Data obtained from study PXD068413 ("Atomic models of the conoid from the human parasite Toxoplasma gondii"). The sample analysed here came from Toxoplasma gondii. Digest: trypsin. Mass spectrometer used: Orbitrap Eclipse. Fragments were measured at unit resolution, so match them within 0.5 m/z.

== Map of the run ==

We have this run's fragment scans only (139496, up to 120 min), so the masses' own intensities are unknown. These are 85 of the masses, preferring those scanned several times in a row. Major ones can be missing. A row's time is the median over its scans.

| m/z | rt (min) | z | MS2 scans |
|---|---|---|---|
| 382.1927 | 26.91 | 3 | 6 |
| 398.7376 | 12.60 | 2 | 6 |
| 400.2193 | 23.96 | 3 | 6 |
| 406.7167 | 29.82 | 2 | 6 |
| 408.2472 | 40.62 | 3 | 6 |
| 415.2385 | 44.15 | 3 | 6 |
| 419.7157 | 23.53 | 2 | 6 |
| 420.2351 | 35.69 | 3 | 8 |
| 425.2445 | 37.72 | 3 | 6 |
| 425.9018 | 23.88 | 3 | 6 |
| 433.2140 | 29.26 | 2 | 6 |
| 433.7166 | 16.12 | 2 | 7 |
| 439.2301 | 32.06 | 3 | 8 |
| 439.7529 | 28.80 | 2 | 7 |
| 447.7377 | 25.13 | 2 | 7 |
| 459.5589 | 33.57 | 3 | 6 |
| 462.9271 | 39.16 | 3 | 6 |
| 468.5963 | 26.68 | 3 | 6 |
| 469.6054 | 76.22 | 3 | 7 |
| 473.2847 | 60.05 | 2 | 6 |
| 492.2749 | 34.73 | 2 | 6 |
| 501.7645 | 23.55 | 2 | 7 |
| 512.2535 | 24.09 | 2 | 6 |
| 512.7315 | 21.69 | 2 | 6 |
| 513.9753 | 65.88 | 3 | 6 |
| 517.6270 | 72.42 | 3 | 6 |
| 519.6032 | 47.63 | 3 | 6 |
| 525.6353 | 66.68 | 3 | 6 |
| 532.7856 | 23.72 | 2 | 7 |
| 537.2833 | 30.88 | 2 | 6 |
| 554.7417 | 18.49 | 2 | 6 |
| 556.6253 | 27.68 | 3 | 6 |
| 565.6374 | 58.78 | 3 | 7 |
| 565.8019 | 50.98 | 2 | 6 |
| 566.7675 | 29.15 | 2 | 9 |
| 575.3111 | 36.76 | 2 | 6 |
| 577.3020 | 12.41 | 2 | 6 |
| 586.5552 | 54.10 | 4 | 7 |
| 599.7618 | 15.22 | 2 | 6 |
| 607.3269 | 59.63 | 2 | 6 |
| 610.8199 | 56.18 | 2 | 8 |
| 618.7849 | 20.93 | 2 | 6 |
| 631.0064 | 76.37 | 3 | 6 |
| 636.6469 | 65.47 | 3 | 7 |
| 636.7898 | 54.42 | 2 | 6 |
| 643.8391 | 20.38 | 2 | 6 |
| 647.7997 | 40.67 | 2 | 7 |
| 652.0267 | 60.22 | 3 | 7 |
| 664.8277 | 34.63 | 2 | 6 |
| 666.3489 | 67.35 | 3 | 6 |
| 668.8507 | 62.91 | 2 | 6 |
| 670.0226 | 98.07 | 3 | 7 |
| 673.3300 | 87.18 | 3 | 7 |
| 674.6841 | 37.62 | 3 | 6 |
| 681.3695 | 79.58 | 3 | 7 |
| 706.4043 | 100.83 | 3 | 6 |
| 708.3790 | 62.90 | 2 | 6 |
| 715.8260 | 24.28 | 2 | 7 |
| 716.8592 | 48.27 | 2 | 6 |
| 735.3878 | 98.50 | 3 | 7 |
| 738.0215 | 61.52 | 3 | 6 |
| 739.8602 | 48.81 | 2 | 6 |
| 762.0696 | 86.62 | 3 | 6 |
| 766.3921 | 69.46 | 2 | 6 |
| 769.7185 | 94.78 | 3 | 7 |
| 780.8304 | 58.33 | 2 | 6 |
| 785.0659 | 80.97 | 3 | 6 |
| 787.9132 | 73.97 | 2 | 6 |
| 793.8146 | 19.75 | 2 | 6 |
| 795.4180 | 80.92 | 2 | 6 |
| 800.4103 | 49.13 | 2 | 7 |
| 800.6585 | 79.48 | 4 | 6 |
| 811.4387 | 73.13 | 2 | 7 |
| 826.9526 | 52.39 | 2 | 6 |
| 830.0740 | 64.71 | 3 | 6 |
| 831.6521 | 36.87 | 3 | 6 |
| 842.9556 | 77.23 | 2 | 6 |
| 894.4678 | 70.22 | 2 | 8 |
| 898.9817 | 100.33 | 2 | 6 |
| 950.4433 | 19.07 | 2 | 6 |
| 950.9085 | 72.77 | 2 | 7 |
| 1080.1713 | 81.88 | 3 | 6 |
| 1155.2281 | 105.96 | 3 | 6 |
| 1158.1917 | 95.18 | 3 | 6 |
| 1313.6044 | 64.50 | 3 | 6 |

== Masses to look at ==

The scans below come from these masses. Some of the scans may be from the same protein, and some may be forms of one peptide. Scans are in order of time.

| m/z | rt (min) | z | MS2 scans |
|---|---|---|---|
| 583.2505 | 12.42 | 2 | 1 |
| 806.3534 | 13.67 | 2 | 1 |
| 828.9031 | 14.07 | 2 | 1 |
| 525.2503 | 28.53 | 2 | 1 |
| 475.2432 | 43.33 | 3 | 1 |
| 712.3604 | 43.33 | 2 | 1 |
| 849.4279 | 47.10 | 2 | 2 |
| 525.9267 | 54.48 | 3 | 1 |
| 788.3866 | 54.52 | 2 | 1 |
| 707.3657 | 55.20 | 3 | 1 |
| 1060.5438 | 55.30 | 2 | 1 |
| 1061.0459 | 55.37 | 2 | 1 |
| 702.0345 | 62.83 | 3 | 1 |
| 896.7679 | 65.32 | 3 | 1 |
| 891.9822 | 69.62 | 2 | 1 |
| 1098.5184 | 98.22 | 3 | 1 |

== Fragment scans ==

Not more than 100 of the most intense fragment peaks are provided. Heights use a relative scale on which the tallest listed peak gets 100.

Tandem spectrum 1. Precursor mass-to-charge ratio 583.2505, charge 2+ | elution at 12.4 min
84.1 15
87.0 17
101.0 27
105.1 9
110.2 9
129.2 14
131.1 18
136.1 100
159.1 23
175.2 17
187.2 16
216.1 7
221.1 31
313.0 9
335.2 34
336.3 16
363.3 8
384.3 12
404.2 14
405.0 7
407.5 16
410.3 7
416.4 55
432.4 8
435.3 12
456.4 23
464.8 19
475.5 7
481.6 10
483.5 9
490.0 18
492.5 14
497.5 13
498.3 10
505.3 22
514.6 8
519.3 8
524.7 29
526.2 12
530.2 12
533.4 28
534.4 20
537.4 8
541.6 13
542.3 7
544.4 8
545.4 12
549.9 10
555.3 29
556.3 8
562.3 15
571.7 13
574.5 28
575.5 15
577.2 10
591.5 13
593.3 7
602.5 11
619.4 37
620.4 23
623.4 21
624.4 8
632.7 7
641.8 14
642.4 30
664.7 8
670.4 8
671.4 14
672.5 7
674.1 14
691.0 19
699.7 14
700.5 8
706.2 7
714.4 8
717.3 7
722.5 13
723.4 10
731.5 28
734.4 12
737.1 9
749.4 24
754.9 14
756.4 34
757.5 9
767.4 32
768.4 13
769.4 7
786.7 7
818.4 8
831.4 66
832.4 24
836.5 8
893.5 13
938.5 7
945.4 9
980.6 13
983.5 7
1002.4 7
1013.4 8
Peptide call: YGNPDGPGNM(ox)K
Posterior probability: 0.99
Labelled peaks:
m/z 129.2: y1-H2O
m/z 221.1: b2
m/z 335.2: b3
m/z 404.2: a4
m/z 416.4: y8^2
m/z 544.4: y5-H2O
m/z 562.3: y5
m/z 574.5: precursor-H2O^2
m/z 619.4: y6
m/z 717.3: y7-NH3
m/z 734.4: y7
m/z 831.4: y8
m/z 832.4: y8 M+1
m/z 945.4: y9

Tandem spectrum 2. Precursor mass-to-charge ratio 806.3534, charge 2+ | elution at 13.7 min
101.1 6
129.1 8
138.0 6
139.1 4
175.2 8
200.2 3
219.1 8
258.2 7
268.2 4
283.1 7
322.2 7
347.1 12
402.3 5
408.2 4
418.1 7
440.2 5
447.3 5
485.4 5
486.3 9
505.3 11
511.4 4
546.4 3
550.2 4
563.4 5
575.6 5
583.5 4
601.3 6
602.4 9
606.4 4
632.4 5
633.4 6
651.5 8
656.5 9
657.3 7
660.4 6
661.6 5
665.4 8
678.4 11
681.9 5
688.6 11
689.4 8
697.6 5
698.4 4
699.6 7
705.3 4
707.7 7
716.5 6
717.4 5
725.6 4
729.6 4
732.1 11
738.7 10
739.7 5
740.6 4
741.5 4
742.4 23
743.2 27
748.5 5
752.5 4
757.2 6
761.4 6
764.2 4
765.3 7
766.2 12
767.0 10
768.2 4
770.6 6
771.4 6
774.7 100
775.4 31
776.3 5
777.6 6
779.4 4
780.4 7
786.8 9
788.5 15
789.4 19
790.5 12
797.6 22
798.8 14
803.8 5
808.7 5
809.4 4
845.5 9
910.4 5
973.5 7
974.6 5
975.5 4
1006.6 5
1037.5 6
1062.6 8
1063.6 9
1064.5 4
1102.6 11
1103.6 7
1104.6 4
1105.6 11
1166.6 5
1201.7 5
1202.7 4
Peptide call: AM(ox)QVEKEDDVEM(ox)R
Posterior probability: 0.90
Labelled peaks:
m/z 175.2: y1
m/z 219.1: b2
m/z 322.2: y2
m/z 347.1: b3
m/z 418.1: a4
m/z 550.2: y4
m/z 665.4: y5
m/z 780.4: y6
m/z 797.6: precursor-H2O^2
m/z 1037.5: y8
m/z 1062.6: b9
m/z 1166.6: y9

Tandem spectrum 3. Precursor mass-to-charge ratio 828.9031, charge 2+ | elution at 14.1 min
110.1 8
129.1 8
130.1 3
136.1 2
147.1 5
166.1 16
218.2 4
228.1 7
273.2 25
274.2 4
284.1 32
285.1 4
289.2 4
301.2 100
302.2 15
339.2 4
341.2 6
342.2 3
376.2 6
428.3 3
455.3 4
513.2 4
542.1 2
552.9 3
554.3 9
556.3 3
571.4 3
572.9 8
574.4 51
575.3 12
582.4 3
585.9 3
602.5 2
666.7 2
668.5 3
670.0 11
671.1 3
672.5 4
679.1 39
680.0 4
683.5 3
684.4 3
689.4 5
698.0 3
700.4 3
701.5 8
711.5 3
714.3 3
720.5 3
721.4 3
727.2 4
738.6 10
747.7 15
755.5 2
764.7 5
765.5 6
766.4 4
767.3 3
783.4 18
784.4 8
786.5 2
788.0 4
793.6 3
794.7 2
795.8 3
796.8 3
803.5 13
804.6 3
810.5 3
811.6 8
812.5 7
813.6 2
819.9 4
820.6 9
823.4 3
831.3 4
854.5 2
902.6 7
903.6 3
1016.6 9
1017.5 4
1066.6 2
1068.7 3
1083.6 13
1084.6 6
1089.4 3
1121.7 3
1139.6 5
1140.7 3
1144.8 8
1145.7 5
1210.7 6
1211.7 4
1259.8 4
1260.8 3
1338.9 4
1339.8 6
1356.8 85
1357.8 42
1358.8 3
Peptide call: YHPDKNVNDPTSAAK
Posterior probability: 0.99
Labelled peaks:
m/z 110.1: immonium H
m/z 147.1: y1
m/z 218.2: y2
m/z 273.2: a2
m/z 289.2: y3
m/z 301.2: b2
m/z 574.4: y6
m/z 575.3: y6 M+1
m/z 670.0: y13-H2O^2
m/z 672.5: y7-NH3
m/z 679.1: y13^2
m/z 689.4: y7
m/z 738.6: b6-NH3 or y14-H2O^2
m/z 747.7: y14^2
m/z 755.5: b6
m/z 786.5: y8-NH3
m/z 803.5: y8
m/z 804.6: y8 M+1
m/z 854.5: b7
m/z 902.6: y9
m/z 903.6: y9 M+1
m/z 1016.6: y10
m/z 1017.5: y10 M+1
m/z 1066.6: b9-NH3
m/z 1083.6: b9
m/z 1084.6: b9 M+1
m/z 1144.8: y11
m/z 1145.7: y11 M+1
m/z 1259.8: y12
m/z 1260.8: y12 M+1
m/z 1338.9: y13-H2O
m/z 1339.8: y13-NH3
m/z 1356.8: y13
m/z 1357.8: y13 M+1

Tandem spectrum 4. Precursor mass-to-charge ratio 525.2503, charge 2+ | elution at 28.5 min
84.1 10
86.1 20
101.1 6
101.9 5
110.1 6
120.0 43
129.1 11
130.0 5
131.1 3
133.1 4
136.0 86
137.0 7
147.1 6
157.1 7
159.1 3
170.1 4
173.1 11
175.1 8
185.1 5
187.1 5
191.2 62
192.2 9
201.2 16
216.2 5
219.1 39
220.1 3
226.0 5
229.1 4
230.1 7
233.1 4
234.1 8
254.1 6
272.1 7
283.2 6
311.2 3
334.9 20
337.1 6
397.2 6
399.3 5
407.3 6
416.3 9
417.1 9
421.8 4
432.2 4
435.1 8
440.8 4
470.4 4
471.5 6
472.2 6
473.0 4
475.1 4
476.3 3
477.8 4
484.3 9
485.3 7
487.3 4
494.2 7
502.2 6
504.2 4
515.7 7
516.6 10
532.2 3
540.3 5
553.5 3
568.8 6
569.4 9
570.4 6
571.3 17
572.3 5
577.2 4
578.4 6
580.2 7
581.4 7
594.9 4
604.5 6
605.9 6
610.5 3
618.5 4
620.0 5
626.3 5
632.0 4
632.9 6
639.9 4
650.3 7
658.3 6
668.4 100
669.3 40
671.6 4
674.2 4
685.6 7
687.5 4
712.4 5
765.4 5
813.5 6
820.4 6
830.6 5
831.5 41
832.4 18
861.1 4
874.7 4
Peptide call: AFYPSSYSK
Posterior probability: 0.99
Labelled peaks:
m/z 120.0: immonium F
m/z 129.1: y1-H2O
m/z 136.0: immonium Y
m/z 147.1: y1
m/z 191.2: a2
m/z 201.2: b2-H2O
m/z 216.2: y2-H2O
m/z 219.1: b2
m/z 234.1: y2
m/z 334.9: y6^2
m/z 397.2: y3
m/z 416.3: y7^2
m/z 484.3: y4
m/z 516.6: precursor-H2O^2
m/z 571.3: y5
m/z 572.3: y5 M+1
m/z 650.3: y6-H2O
m/z 668.4: y6
m/z 669.3: y6 M+1
m/z 831.5: y7
m/z 832.4: y7 M+1

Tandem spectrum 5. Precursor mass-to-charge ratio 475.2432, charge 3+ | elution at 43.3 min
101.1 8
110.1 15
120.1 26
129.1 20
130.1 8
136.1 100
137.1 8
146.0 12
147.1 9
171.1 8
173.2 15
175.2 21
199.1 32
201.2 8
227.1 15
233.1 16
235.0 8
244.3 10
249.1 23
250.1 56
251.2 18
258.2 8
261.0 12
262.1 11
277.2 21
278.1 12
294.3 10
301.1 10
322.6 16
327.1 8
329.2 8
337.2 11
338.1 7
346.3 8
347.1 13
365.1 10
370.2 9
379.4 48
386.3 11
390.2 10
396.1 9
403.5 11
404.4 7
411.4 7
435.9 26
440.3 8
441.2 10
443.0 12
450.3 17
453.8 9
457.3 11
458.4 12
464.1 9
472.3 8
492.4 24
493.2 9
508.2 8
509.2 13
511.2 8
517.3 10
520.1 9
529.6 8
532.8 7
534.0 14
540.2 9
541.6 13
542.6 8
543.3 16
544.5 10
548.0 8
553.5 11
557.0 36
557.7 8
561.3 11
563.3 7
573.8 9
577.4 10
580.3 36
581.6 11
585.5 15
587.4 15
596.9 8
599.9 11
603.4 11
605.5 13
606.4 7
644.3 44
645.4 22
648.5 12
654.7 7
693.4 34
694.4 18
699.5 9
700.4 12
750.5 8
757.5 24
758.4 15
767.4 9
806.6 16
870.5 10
Peptide call: NYYLILGHM(ox)QR
Posterior probability: 0.99
Labelled peaks:
m/z 110.1: immonium H
m/z 136.1: immonium Y
m/z 175.2: y1
m/z 250.1: a2
m/z 379.4: y6^2
m/z 435.9: y7^2
m/z 441.2: b3
m/z 450.3: y3
m/z 492.4: y8^2
m/z 561.3: b9^2
m/z 573.8: y9^2
m/z 587.4: y4
m/z 644.3: y5
m/z 645.4: y5 M+1
m/z 757.5: y6
m/z 758.4: y6 M+1
m/z 870.5: y7

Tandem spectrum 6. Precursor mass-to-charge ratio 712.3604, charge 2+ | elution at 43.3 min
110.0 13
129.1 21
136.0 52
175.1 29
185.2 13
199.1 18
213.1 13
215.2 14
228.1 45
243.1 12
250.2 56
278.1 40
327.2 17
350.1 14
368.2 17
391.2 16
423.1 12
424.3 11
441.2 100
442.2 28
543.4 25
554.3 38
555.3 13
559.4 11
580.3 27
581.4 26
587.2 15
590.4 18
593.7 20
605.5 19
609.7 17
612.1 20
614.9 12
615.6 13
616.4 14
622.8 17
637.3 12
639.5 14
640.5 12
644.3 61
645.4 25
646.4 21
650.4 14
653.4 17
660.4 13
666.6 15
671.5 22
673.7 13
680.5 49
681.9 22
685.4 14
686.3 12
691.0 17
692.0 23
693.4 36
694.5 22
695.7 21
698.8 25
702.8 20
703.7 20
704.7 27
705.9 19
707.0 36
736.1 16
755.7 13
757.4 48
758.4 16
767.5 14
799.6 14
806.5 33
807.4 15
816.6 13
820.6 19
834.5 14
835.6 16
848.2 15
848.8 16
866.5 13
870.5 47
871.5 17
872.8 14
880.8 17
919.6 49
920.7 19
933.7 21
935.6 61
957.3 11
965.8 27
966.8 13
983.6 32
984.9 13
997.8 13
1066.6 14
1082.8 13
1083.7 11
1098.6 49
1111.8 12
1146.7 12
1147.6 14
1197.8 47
The same neutral mass as scan 5, in a different charge state and at about the same time. Recurring here: scan 5's b3, y1, y4, y5, y6 and y7.
Peptide call: NYYLILGHM(ox)QR
Posterior probability: 0.99
Labelled peaks:
m/z 110.0: immonium H
m/z 136.0: immonium Y
m/z 175.1: y1
m/z 250.2: a2
m/z 278.1: b2
m/z 423.1: b3-H2O
m/z 441.2: b3
m/z 442.2: b3 M+1
m/z 554.3: b4
m/z 555.3: b4 M+1
m/z 587.2: y4
m/z 644.3: y5
m/z 645.4: y5 M+1
m/z 650.4: b5-NH3
m/z 757.4: y6
m/z 758.4: y6 M+1
m/z 870.5: y7
m/z 871.5: y7 M+1
m/z 983.6: y8
m/z 1146.7: y9

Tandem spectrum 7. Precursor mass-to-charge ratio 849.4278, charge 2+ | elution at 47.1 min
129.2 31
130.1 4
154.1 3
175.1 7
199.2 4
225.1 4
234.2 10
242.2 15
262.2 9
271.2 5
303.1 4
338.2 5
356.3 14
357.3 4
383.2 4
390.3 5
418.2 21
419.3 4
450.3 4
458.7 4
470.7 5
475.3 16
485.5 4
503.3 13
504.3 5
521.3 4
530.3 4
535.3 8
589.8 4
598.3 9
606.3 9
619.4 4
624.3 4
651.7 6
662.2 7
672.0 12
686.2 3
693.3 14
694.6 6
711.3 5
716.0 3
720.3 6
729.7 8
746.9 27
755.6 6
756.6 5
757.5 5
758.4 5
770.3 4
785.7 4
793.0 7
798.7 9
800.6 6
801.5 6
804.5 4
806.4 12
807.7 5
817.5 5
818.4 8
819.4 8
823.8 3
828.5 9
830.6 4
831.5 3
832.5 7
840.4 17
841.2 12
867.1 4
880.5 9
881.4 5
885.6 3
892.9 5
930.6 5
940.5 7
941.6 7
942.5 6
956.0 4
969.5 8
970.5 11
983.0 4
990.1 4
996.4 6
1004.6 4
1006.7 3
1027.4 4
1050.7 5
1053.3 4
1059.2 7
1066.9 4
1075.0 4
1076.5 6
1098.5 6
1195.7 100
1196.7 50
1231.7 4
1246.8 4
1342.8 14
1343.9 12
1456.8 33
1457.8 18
Peptide call: LKNFPEYLSASGESR
Posterior probability: 0.99
Labelled peaks:
m/z 175.1: y1
m/z 242.2: b2
m/z 262.2: y2
m/z 338.2: b3-H2O
m/z 356.3: b3
m/z 357.3: b3 M+1
m/z 475.3: a4
m/z 503.3: b4
m/z 504.3: b4 M+1
m/z 535.3: y5
m/z 598.3: y11^2
m/z 606.3: y6
m/z 672.0: y12^2
m/z 693.3: y7
m/z 711.3: b6-H2O
m/z 806.4: y8
m/z 840.4: precursor-H2O^2
m/z 969.5: y9
m/z 1098.5: y10
m/z 1195.7: y11
m/z 1196.7: y11 M+1
m/z 1342.8: y12
m/z 1343.9: y12 M+1
m/z 1456.8: y13
m/z 1457.8: y13 M+1

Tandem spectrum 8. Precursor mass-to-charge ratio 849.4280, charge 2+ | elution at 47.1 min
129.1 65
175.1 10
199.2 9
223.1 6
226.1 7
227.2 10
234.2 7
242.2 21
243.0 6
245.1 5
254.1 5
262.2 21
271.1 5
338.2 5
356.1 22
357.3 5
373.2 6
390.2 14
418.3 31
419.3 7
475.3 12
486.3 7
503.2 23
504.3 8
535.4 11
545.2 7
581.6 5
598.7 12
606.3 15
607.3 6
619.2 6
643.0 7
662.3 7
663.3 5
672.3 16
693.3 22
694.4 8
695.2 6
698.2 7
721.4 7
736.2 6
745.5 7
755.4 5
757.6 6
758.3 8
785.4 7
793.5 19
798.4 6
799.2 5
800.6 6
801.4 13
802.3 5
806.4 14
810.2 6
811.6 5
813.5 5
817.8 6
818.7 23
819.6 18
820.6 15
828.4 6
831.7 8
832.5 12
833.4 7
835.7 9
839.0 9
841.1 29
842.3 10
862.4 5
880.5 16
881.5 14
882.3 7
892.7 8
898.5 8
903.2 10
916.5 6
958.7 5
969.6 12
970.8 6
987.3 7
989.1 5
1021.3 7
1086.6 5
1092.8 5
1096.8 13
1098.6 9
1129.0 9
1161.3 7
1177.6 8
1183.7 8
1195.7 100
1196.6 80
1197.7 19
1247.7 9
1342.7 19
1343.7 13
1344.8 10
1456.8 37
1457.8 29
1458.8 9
Same precursor as scan 7 and at about the same time. The peaks in common include scan 7's y7, y8, y9, y10, y11, y11^2, y12 and y13.
Peptide call: LKNFPEYLSASGESR
Posterior probability: 0.99
Labelled peaks:
m/z 175.1: y1
m/z 242.2: b2
m/z 245.1: y2-NH3
m/z 262.2: y2
m/z 356.1: b3
m/z 357.3: b3 M+1
m/z 373.2: y3-H2O
m/z 475.3: a4
m/z 486.3: b4-NH3
m/z 503.2: b4
m/z 504.3: b4 M+1
m/z 535.4: y5
m/z 598.7: y11^2
m/z 606.3: y6
m/z 607.3: y6 M+1
m/z 693.3: y7
m/z 694.4: y7 M+1
m/z 806.4: y8
m/z 969.6: y9
m/z 970.8: y9 M+1
m/z 1098.6: y10
m/z 1177.6: y11-H2O
m/z 1195.7: y11
m/z 1196.6: y11 M+1
m/z 1342.7: y12
m/z 1343.7: y12 M+1
m/z 1456.8: y13
m/z 1457.8: y13 M+1

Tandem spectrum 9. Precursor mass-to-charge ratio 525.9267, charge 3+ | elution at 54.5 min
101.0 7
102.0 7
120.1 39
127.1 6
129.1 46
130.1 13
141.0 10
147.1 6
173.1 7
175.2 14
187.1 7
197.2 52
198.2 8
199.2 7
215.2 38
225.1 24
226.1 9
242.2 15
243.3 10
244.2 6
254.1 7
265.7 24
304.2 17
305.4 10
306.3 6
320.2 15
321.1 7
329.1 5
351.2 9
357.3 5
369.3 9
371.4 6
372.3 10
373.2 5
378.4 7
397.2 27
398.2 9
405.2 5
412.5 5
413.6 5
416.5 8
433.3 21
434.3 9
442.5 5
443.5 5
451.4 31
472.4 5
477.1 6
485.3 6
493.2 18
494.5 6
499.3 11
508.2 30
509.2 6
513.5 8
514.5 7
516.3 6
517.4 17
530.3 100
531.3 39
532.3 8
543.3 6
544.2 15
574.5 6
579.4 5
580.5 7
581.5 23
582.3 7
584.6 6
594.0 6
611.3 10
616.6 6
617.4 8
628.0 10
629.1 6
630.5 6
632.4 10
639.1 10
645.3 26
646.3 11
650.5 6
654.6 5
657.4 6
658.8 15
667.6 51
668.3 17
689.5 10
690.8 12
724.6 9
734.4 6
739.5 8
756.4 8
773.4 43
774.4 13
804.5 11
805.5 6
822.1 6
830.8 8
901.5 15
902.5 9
Peptide call: ELGDFLKQDPEER
Posterior probability: 0.99
Labelled peaks:
m/z 120.1: immonium F
m/z 175.2: y1
m/z 215.2: a2
m/z 225.1: b2-H2O
m/z 265.7: y4^2
m/z 304.2: y2
m/z 397.2: b4-H2O
m/z 398.2: b4-H2O M+1
m/z 433.3: y3
m/z 434.3: y3 M+1
m/z 451.4: y7^2
m/z 508.2: y8^2
m/z 530.3: y4
m/z 531.3: y4 M+1
m/z 581.5: y9^2
m/z 628.0: b11-H2O^2
m/z 639.1: y10^2
m/z 645.3: y5
m/z 646.3: y5 M+1
m/z 657.4: b6-H2O
m/z 667.6: y11^2
m/z 756.4: y6-NH3
m/z 773.4: y6
m/z 774.4: y6 M+1
m/z 901.5: y7
m/z 902.5: y7 M+1

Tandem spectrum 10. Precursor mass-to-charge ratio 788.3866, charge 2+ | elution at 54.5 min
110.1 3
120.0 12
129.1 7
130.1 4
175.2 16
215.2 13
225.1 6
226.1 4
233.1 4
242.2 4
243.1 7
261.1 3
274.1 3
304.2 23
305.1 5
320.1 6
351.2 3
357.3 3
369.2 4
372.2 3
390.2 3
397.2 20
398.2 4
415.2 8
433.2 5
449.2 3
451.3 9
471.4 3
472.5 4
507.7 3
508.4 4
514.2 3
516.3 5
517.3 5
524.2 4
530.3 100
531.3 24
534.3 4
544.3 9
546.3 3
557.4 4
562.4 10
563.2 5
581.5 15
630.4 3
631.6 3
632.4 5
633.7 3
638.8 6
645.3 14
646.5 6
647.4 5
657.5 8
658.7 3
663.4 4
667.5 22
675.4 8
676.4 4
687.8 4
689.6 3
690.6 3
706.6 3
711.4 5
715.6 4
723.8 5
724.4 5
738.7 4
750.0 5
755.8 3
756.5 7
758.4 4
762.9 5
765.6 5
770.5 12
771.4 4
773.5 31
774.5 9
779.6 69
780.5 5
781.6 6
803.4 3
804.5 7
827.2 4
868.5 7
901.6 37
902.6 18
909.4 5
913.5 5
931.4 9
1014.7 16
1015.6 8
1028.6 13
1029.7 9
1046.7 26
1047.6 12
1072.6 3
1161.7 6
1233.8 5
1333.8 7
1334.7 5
The same neutral mass as scan 9, at another charge and at about the same time. Recurring here: that scan's y3, y4, y5, y6, y7, y7^2, y9^2 and y11^2.
Peptide call: ELGDFLKQDPEER
Posterior probability: 0.99
Labelled peaks:
m/z 120.0: immonium F
m/z 175.2: y1
m/z 215.2: a2
m/z 225.1: b2-H2O
m/z 243.1: b2
m/z 304.2: y2
m/z 397.2: b4-H2O
m/z 398.2: b4-H2O M+1
m/z 433.2: y3
m/z 451.3: y7^2
m/z 530.3: y4
m/z 531.3: y4 M+1
m/z 534.3: a5
m/z 544.3: b5-H2O
m/z 562.4: b5
m/z 581.5: y9^2
m/z 645.3: y5
m/z 657.5: b6-H2O
m/z 658.7: b6-H2O M+1
m/z 667.5: y11^2
m/z 675.4: b6
m/z 676.4: b6 M+1
m/z 773.5: y6
m/z 774.5: y6 M+1
m/z 779.6: precursor-H2O^2
m/z 803.4: b7
m/z 901.6: y7
m/z 902.6: y7 M+1
m/z 913.5: b8-H2O
m/z 931.4: b8
m/z 1014.7: y8
m/z 1015.6: y8 M+1
m/z 1028.6: b9-H2O
m/z 1029.7: b9-H2O M+1
m/z 1046.7: b9
m/z 1047.6: b9 M+1
m/z 1161.7: y9
m/z 1333.8: y11
m/z 1334.7: y11 M+1

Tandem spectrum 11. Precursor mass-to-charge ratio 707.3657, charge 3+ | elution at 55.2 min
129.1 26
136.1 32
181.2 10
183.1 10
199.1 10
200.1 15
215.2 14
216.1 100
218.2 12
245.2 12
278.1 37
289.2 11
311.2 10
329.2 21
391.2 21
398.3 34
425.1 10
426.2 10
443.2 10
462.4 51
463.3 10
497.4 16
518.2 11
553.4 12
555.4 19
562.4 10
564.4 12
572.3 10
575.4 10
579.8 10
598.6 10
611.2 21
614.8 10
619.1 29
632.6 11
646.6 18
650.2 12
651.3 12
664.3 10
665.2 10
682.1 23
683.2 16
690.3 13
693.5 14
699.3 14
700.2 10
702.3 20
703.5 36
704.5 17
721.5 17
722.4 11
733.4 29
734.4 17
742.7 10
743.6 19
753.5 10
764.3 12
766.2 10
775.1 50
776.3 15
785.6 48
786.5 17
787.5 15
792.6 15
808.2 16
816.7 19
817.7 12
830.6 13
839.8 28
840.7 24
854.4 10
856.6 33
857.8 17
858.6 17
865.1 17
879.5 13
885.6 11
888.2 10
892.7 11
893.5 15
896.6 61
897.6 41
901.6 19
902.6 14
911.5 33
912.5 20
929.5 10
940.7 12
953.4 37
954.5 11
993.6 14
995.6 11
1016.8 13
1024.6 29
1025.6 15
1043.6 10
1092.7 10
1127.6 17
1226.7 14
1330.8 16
Peptide call: TNLNEGEAAGAVHAPLLPM(ox)AK
Posterior probability: 0.99
Labelled peaks:
m/z 199.1: b2-NH3
m/z 216.1: b2
m/z 218.2: y2
m/z 329.2: b3
m/z 443.2: b4
m/z 462.4: y4
m/z 463.3: y4 M+1
m/z 555.4: b12-H2O^2 or b5-NH3
m/z 564.4: b12^2
m/z 572.3: b5
m/z 575.4: y5
m/z 611.2: y12^2
m/z 646.6: y13^2
m/z 682.1: y14^2
m/z 775.1: y16^2
m/z 785.6: y7
m/z 786.5: y7 M+1
m/z 839.8: y17^2
m/z 856.6: y8
m/z 857.8: y8 M+1
m/z 896.6: y18^2
m/z 953.4: y19^2
m/z 993.6: y9
m/z 1092.7: y10
m/z 1127.6: b12

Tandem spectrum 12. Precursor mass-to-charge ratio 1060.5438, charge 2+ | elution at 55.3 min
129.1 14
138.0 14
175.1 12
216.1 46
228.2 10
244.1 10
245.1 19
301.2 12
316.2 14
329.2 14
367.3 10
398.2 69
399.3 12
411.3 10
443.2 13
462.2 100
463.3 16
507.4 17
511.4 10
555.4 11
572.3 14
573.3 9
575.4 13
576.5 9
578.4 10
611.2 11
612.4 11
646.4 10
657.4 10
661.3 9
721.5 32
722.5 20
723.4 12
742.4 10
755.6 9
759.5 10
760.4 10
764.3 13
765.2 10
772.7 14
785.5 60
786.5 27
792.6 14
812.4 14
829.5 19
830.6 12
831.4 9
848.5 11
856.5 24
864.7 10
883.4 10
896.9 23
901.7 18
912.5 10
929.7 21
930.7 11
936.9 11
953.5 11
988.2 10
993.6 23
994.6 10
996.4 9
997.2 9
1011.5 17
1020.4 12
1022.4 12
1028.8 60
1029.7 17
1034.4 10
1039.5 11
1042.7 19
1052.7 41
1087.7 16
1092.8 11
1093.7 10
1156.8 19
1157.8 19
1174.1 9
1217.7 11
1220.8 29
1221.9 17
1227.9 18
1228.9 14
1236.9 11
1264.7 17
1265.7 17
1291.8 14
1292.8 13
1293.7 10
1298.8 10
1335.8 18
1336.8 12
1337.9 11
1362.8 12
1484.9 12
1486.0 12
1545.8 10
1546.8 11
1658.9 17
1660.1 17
The same neutral mass as scan 11, in a different charge state and at about the same time. Shared peaks include scan 11's b4, b5, y4, y5, y7, y8, y9 and y10.
Peptide call: TNLNEGEAAGAVHAPLLPM(ox)AK
Posterior probability: 0.99
Labelled peaks:
m/z 216.1: b2
m/z 301.2: a3
m/z 329.2: b3
m/z 443.2: b4
m/z 462.2: y4
m/z 463.3: y4 M+1
m/z 555.4: b5-NH3
m/z 572.3: b5
m/z 575.4: y5
m/z 612.4: b6-NH3
m/z 785.5: y7
m/z 786.5: y7 M+1
m/z 812.4: b8-NH3
m/z 829.5: b8
m/z 830.6: b8 M+1
m/z 856.5: y8
m/z 883.4: b9-NH3
m/z 993.6: y9
m/z 994.6: y9 M+1
m/z 1011.5: b11-NH3
m/z 1092.8: y10
m/z 1220.8: y12
m/z 1221.9: y12 M+1
m/z 1264.7: b13
m/z 1265.7: b13 M+1
m/z 1291.8: y13
m/z 1292.8: y13 M+1
m/z 1335.8: b14
m/z 1336.8: b14 M+1
m/z 1362.8: y14
m/z 1545.8: b16
m/z 1546.8: b16 M+1
m/z 1658.9: b17
m/z 1660.1: b17 M+1

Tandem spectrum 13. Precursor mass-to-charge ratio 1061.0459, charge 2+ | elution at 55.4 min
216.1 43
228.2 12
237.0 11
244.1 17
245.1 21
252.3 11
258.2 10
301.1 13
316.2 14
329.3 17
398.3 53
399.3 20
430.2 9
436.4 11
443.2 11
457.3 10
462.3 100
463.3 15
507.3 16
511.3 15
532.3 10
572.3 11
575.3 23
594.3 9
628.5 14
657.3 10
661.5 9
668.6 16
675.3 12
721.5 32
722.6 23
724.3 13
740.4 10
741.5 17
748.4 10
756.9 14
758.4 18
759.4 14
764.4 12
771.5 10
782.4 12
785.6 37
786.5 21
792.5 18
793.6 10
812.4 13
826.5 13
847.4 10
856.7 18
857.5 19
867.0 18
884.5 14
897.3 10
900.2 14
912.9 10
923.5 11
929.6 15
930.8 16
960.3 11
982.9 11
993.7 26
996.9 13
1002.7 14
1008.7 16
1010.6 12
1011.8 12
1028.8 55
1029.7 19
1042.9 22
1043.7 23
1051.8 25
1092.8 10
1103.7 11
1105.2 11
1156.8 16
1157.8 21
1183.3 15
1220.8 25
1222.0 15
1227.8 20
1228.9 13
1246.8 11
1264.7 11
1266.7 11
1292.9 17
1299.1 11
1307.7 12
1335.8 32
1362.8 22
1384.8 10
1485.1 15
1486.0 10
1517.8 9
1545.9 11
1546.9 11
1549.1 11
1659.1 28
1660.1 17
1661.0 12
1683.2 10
Peptide call: TNLNEGEAAGAVHAPLLPM(ox)AK selected as M+1
Posterior probability: 0.99
Labelled peaks:
m/z 216.1: b2
m/z 301.1: a3
m/z 329.3: b3
m/z 443.2: b4
m/z 462.3: y4
m/z 463.3: y4 M+1
m/z 572.3: b5
m/z 575.3: y5
m/z 740.4: b7-H2O
m/z 741.5: b7-NH3
m/z 758.4: b7
m/z 785.6: y7
m/z 786.5: y7 M+1
m/z 812.4: b8-NH3
m/z 856.7: y8
m/z 993.7: y9
m/z 1051.8: precursor-H2O^2
m/z 1092.8: y10
m/z 1220.8: y12
m/z 1264.7: b13
m/z 1335.8: b14
m/z 1362.8: y14
m/z 1545.9: b16
m/z 1546.9: b16 M+1
m/z 1659.1: b17
m/z 1660.1: b17 M+1

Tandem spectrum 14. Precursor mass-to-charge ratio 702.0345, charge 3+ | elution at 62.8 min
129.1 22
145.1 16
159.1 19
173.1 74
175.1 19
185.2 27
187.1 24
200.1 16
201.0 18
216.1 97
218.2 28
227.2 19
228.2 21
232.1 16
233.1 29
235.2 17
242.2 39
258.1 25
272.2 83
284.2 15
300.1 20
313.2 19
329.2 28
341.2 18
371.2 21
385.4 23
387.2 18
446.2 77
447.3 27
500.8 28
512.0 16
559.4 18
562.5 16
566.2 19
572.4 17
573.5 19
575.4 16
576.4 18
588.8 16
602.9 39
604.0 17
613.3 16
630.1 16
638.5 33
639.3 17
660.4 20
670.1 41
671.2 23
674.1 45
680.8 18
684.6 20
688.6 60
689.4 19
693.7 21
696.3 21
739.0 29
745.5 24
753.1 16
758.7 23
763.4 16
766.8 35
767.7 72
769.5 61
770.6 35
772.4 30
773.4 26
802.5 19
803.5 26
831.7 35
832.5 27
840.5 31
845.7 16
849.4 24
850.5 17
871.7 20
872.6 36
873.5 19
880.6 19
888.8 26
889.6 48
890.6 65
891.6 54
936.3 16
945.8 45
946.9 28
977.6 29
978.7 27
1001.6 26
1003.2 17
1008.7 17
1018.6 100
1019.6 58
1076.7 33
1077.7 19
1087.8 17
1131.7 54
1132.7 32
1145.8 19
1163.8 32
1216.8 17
Compared with scan 12, this peptide measures about 15.99 Da lighter. The peaks in common include that scan's b2, b3 and b5. Moved by the same mass: that scan's y4 to 446.2, y5 to 559.4, y7 to 769.5, y8 to 840.5, y9 to 977.6.
Peptide call: TNLNEGEAAGAVHAPLLPMAK
Posterior probability: 0.99
Labelled peaks:
m/z 129.1: y1-H2O
m/z 216.1: b2
m/z 218.2: y2
m/z 329.2: b3
m/z 385.4: y7^2
m/z 446.2: y4
m/z 447.3: y4 M+1
m/z 559.4: y5
m/z 572.4: b5
m/z 602.9: y12^2
m/z 638.5: y13^2
m/z 674.1: y14^2
m/z 696.3: precursor-H2O^3
m/z 766.8: y16^2
m/z 769.5: y7
m/z 770.6: y7 M+1
m/z 831.7: y17^2
m/z 840.5: y8
m/z 888.8: y18^2
m/z 977.6: y9
m/z 1076.7: y10
m/z 1077.7: y10 M+1

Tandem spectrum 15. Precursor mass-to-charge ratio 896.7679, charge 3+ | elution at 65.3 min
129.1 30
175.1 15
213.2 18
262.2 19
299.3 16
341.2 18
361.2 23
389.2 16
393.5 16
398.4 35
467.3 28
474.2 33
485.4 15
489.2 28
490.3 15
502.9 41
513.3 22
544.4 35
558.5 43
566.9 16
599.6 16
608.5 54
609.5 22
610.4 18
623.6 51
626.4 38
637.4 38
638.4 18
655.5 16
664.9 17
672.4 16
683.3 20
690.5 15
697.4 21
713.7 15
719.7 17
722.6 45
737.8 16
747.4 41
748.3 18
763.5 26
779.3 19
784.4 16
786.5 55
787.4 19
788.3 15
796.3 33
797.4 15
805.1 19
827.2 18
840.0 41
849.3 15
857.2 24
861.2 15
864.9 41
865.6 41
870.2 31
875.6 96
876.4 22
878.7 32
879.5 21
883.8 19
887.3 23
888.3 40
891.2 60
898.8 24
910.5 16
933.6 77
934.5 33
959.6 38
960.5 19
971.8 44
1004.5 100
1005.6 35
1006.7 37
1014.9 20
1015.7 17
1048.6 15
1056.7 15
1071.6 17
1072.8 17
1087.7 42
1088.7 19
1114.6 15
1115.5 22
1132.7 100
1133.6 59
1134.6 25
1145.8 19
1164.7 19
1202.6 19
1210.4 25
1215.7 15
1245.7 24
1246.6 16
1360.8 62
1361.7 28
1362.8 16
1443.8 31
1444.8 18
Peptide call: KGLVDM(ox)SPDQQLDIQAFC(cam)HQVSR
Posterior probability: 0.99
Labelled peaks:
m/z 175.1: y1
m/z 262.2: y2
m/z 299.3: b3
m/z 361.2: y3
m/z 398.4: b4
m/z 467.3: y7^2
m/z 485.4: a5
m/z 502.9: y8^2
m/z 513.3: b5
m/z 544.4: b10^2
m/z 566.9: y9^2
m/z 599.6: b11-H2O^2
m/z 608.5: b11^2
m/z 623.6: y10^2
m/z 626.4: y5
m/z 664.9: b12^2
m/z 722.6: b13^2
m/z 737.8: y12^2
m/z 747.4: b7
m/z 748.3: b7 M+1
m/z 779.3: b14^2
m/z 786.5: y6
m/z 787.4: y6 M+1
m/z 865.6: y14^2
m/z 878.7: b16^2
m/z 891.2: precursor-H2O^3
m/z 933.6: y7
m/z 934.5: y7 M+1
m/z 959.6: b9
m/z 960.5: b9 M+1
m/z 971.8: y16^2
m/z 1004.5: y8
m/z 1005.6: y8 M+1
m/z 1087.7: b10
m/z 1114.6: y9-H2O
m/z 1132.7: y9
m/z 1133.6: y9 M+1
m/z 1164.7: b20^2
m/z 1215.7: b11
m/z 1245.7: y10
m/z 1246.6: y10 M+1
m/z 1360.8: y11
m/z 1361.7: y11 M+1
m/z 1443.8: b13
m/z 1444.8: b13 M+1

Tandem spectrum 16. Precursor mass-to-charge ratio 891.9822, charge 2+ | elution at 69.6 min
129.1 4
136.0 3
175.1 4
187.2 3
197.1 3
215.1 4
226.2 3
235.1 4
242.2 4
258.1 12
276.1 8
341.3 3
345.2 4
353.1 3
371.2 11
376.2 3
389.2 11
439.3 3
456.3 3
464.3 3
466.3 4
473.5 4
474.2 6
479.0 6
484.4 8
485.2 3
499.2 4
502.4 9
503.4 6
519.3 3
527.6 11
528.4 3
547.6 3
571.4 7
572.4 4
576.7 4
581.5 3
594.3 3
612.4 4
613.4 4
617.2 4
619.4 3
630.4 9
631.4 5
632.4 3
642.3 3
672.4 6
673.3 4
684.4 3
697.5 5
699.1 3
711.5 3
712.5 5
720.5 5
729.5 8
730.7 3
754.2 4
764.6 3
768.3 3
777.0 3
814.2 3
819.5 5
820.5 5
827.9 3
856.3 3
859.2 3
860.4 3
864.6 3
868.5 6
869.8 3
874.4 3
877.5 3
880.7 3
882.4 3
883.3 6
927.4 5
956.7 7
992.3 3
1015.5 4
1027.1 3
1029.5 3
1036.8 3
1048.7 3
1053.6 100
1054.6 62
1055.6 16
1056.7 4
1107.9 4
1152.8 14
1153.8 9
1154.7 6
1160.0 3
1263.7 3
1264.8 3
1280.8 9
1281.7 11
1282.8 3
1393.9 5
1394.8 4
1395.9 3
Peptide call: SSTLLQVPHFTPEAVR selected as M+1
Posterior probability: 0.99
Labelled peaks:
m/z 258.1: b3-H2O
m/z 276.1: b3
m/z 345.2: y3
m/z 371.2: b4-H2O
m/z 389.2: b4
m/z 456.3: y4-H2O
m/z 484.4: b5-H2O
m/z 485.2: b5-H2O M+1
m/z 502.4: b5
m/z 527.6: y9^2
m/z 571.4: y5
m/z 612.4: b6-H2O
m/z 630.4: b6
m/z 631.4: b6 M+1
m/z 672.4: y6
m/z 711.5: b7-H2O
m/z 712.5: b7-NH3
m/z 729.5: b7
m/z 730.7: b7 M+1
m/z 819.5: y7
m/z 1053.6: y9
m/z 1054.6: y9 M+1
m/z 1152.8: y10
m/z 1153.8: y10 M+1
m/z 1263.7: y11-NH3
m/z 1280.8: y11
m/z 1393.9: y12
m/z 1394.8: y12 M+1

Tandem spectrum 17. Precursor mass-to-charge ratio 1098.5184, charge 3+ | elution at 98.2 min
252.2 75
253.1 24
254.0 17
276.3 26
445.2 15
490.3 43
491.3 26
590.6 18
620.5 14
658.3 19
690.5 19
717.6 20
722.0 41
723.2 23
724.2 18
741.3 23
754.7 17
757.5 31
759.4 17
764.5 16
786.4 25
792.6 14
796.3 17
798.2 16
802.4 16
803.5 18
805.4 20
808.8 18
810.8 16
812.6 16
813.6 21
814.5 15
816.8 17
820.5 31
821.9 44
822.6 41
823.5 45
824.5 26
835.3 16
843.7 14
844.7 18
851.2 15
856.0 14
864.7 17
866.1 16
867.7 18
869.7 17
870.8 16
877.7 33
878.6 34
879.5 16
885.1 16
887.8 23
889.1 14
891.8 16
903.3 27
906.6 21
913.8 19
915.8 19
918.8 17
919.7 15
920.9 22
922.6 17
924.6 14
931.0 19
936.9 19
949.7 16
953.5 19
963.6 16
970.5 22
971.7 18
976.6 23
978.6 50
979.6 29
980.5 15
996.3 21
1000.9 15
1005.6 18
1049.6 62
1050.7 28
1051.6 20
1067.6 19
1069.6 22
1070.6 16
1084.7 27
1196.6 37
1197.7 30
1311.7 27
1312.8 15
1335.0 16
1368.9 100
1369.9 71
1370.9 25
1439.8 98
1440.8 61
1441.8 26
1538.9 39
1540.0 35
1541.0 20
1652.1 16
Peptide call: M(ox)KM(ox)EATVFVEDEAEIVAGDFATC(cam)QVTLTR
Posterior probability: 0.99
Labelled peaks:
m/z 276.3: y2 or b2
m/z 490.3: y4
m/z 717.6: y6
m/z 722.0: b12^2
m/z 757.5: b13^2
m/z 805.4: b7-H2O
m/z 821.9: b14^2
m/z 823.5: b7
m/z 824.5: b7 M+1
m/z 869.7: b15-H2O^2
m/z 877.7: y7
m/z 878.6: b15^2
m/z 953.5: b8-NH3
m/z 963.6: b17^2
m/z 970.5: b8
m/z 978.6: y8
m/z 979.6: y8 M+1
m/z 1049.6: y9
m/z 1050.7: y9 M+1
m/z 1069.6: b9
m/z 1070.6: b9 M+1
m/z 1196.6: y10
m/z 1197.7: y10 M+1
m/z 1311.7: y11
m/z 1312.8: y11 M+1
m/z 1368.9: y12
m/z 1369.9: y12 M+1
m/z 1439.8: y13
m/z 1440.8: y13 M+1
m/z 1538.9: y14
m/z 1540.0: y14 M+1
m/z 1652.1: y15

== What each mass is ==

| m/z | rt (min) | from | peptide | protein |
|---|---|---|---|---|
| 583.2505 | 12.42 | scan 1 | YGNPDGPGNM(ox)K | DnaJ family Sec63 protein (A0A7J6K2W0) |
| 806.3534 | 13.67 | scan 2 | AM(ox)QVEKEDDVEM(ox)R | DnaJ family Sec63 protein (A0A7J6K2W0) |
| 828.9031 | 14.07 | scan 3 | YHPDKNVNDPTSAAK | DnaJ family Sec63 protein (A0A7J6K2W0) |
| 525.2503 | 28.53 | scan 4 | AFYPSSYSK | DnaJ family Sec63 protein (A0A7J6K2W0) |
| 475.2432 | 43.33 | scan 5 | NYYLILGHM(ox)QR | DnaJ family Sec63 protein (A0A7J6K2W0) |
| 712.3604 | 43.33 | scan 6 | NYYLILGHM(ox)QR | DnaJ family Sec63 protein (A0A7J6K2W0) |
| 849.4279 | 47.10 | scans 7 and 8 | LKNFPEYLSASGESR | DnaJ family Sec63 protein (A0A7J6K2W0) |
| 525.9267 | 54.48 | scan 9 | ELGDFLKQDPEER | DnaJ family Sec63 protein (A0A7J6K2W0) |
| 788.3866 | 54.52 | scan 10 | ELGDFLKQDPEER | DnaJ family Sec63 protein (A0A7J6K2W0) |
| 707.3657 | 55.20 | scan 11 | TNLNEGEAAGAVHAPLLPM(ox)AK | DnaJ family Sec63 protein (A0A7J6K2W0) |
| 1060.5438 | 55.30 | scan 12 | TNLNEGEAAGAVHAPLLPM(ox)AK | DnaJ family Sec63 protein (A0A7J6K2W0) |
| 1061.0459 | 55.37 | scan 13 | TNLNEGEAAGAVHAPLLPM(ox)AK selected as M+1 | DnaJ family Sec63 protein (A0A7J6K2W0) |
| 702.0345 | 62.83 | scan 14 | TNLNEGEAAGAVHAPLLPMAK | DnaJ family Sec63 protein (A0A7J6K2W0) |
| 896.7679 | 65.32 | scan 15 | KGLVDM(ox)SPDQQLDIQAFC(cam)HQVSR | DnaJ family Sec63 protein (A0A7J6K2W0) |
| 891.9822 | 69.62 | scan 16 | SSTLLQVPHFTPEAVR selected as M+1 | DnaJ family Sec63 protein (A0A7J6K2W0) |
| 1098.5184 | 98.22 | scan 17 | M(ox)KM(ox)EATVFVEDEAEIVAGDFATC(cam)QVTLTR | DnaJ family Sec63 protein (A0A7J6K2W0) |

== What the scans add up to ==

- Scans 1, 2, 3, 4, 5, 6, 7, 8, 9, 10, 11, 12, 13, 14, 15, 16 and 17: 11 peptides of DnaJ family Sec63 protein (TGRH88_069700, A0A7J6K2W0). These scans cover residues 48-56, 157-171, 194-204, 271-298, 320-330, 388-403 and 414-499 of its 675 residues.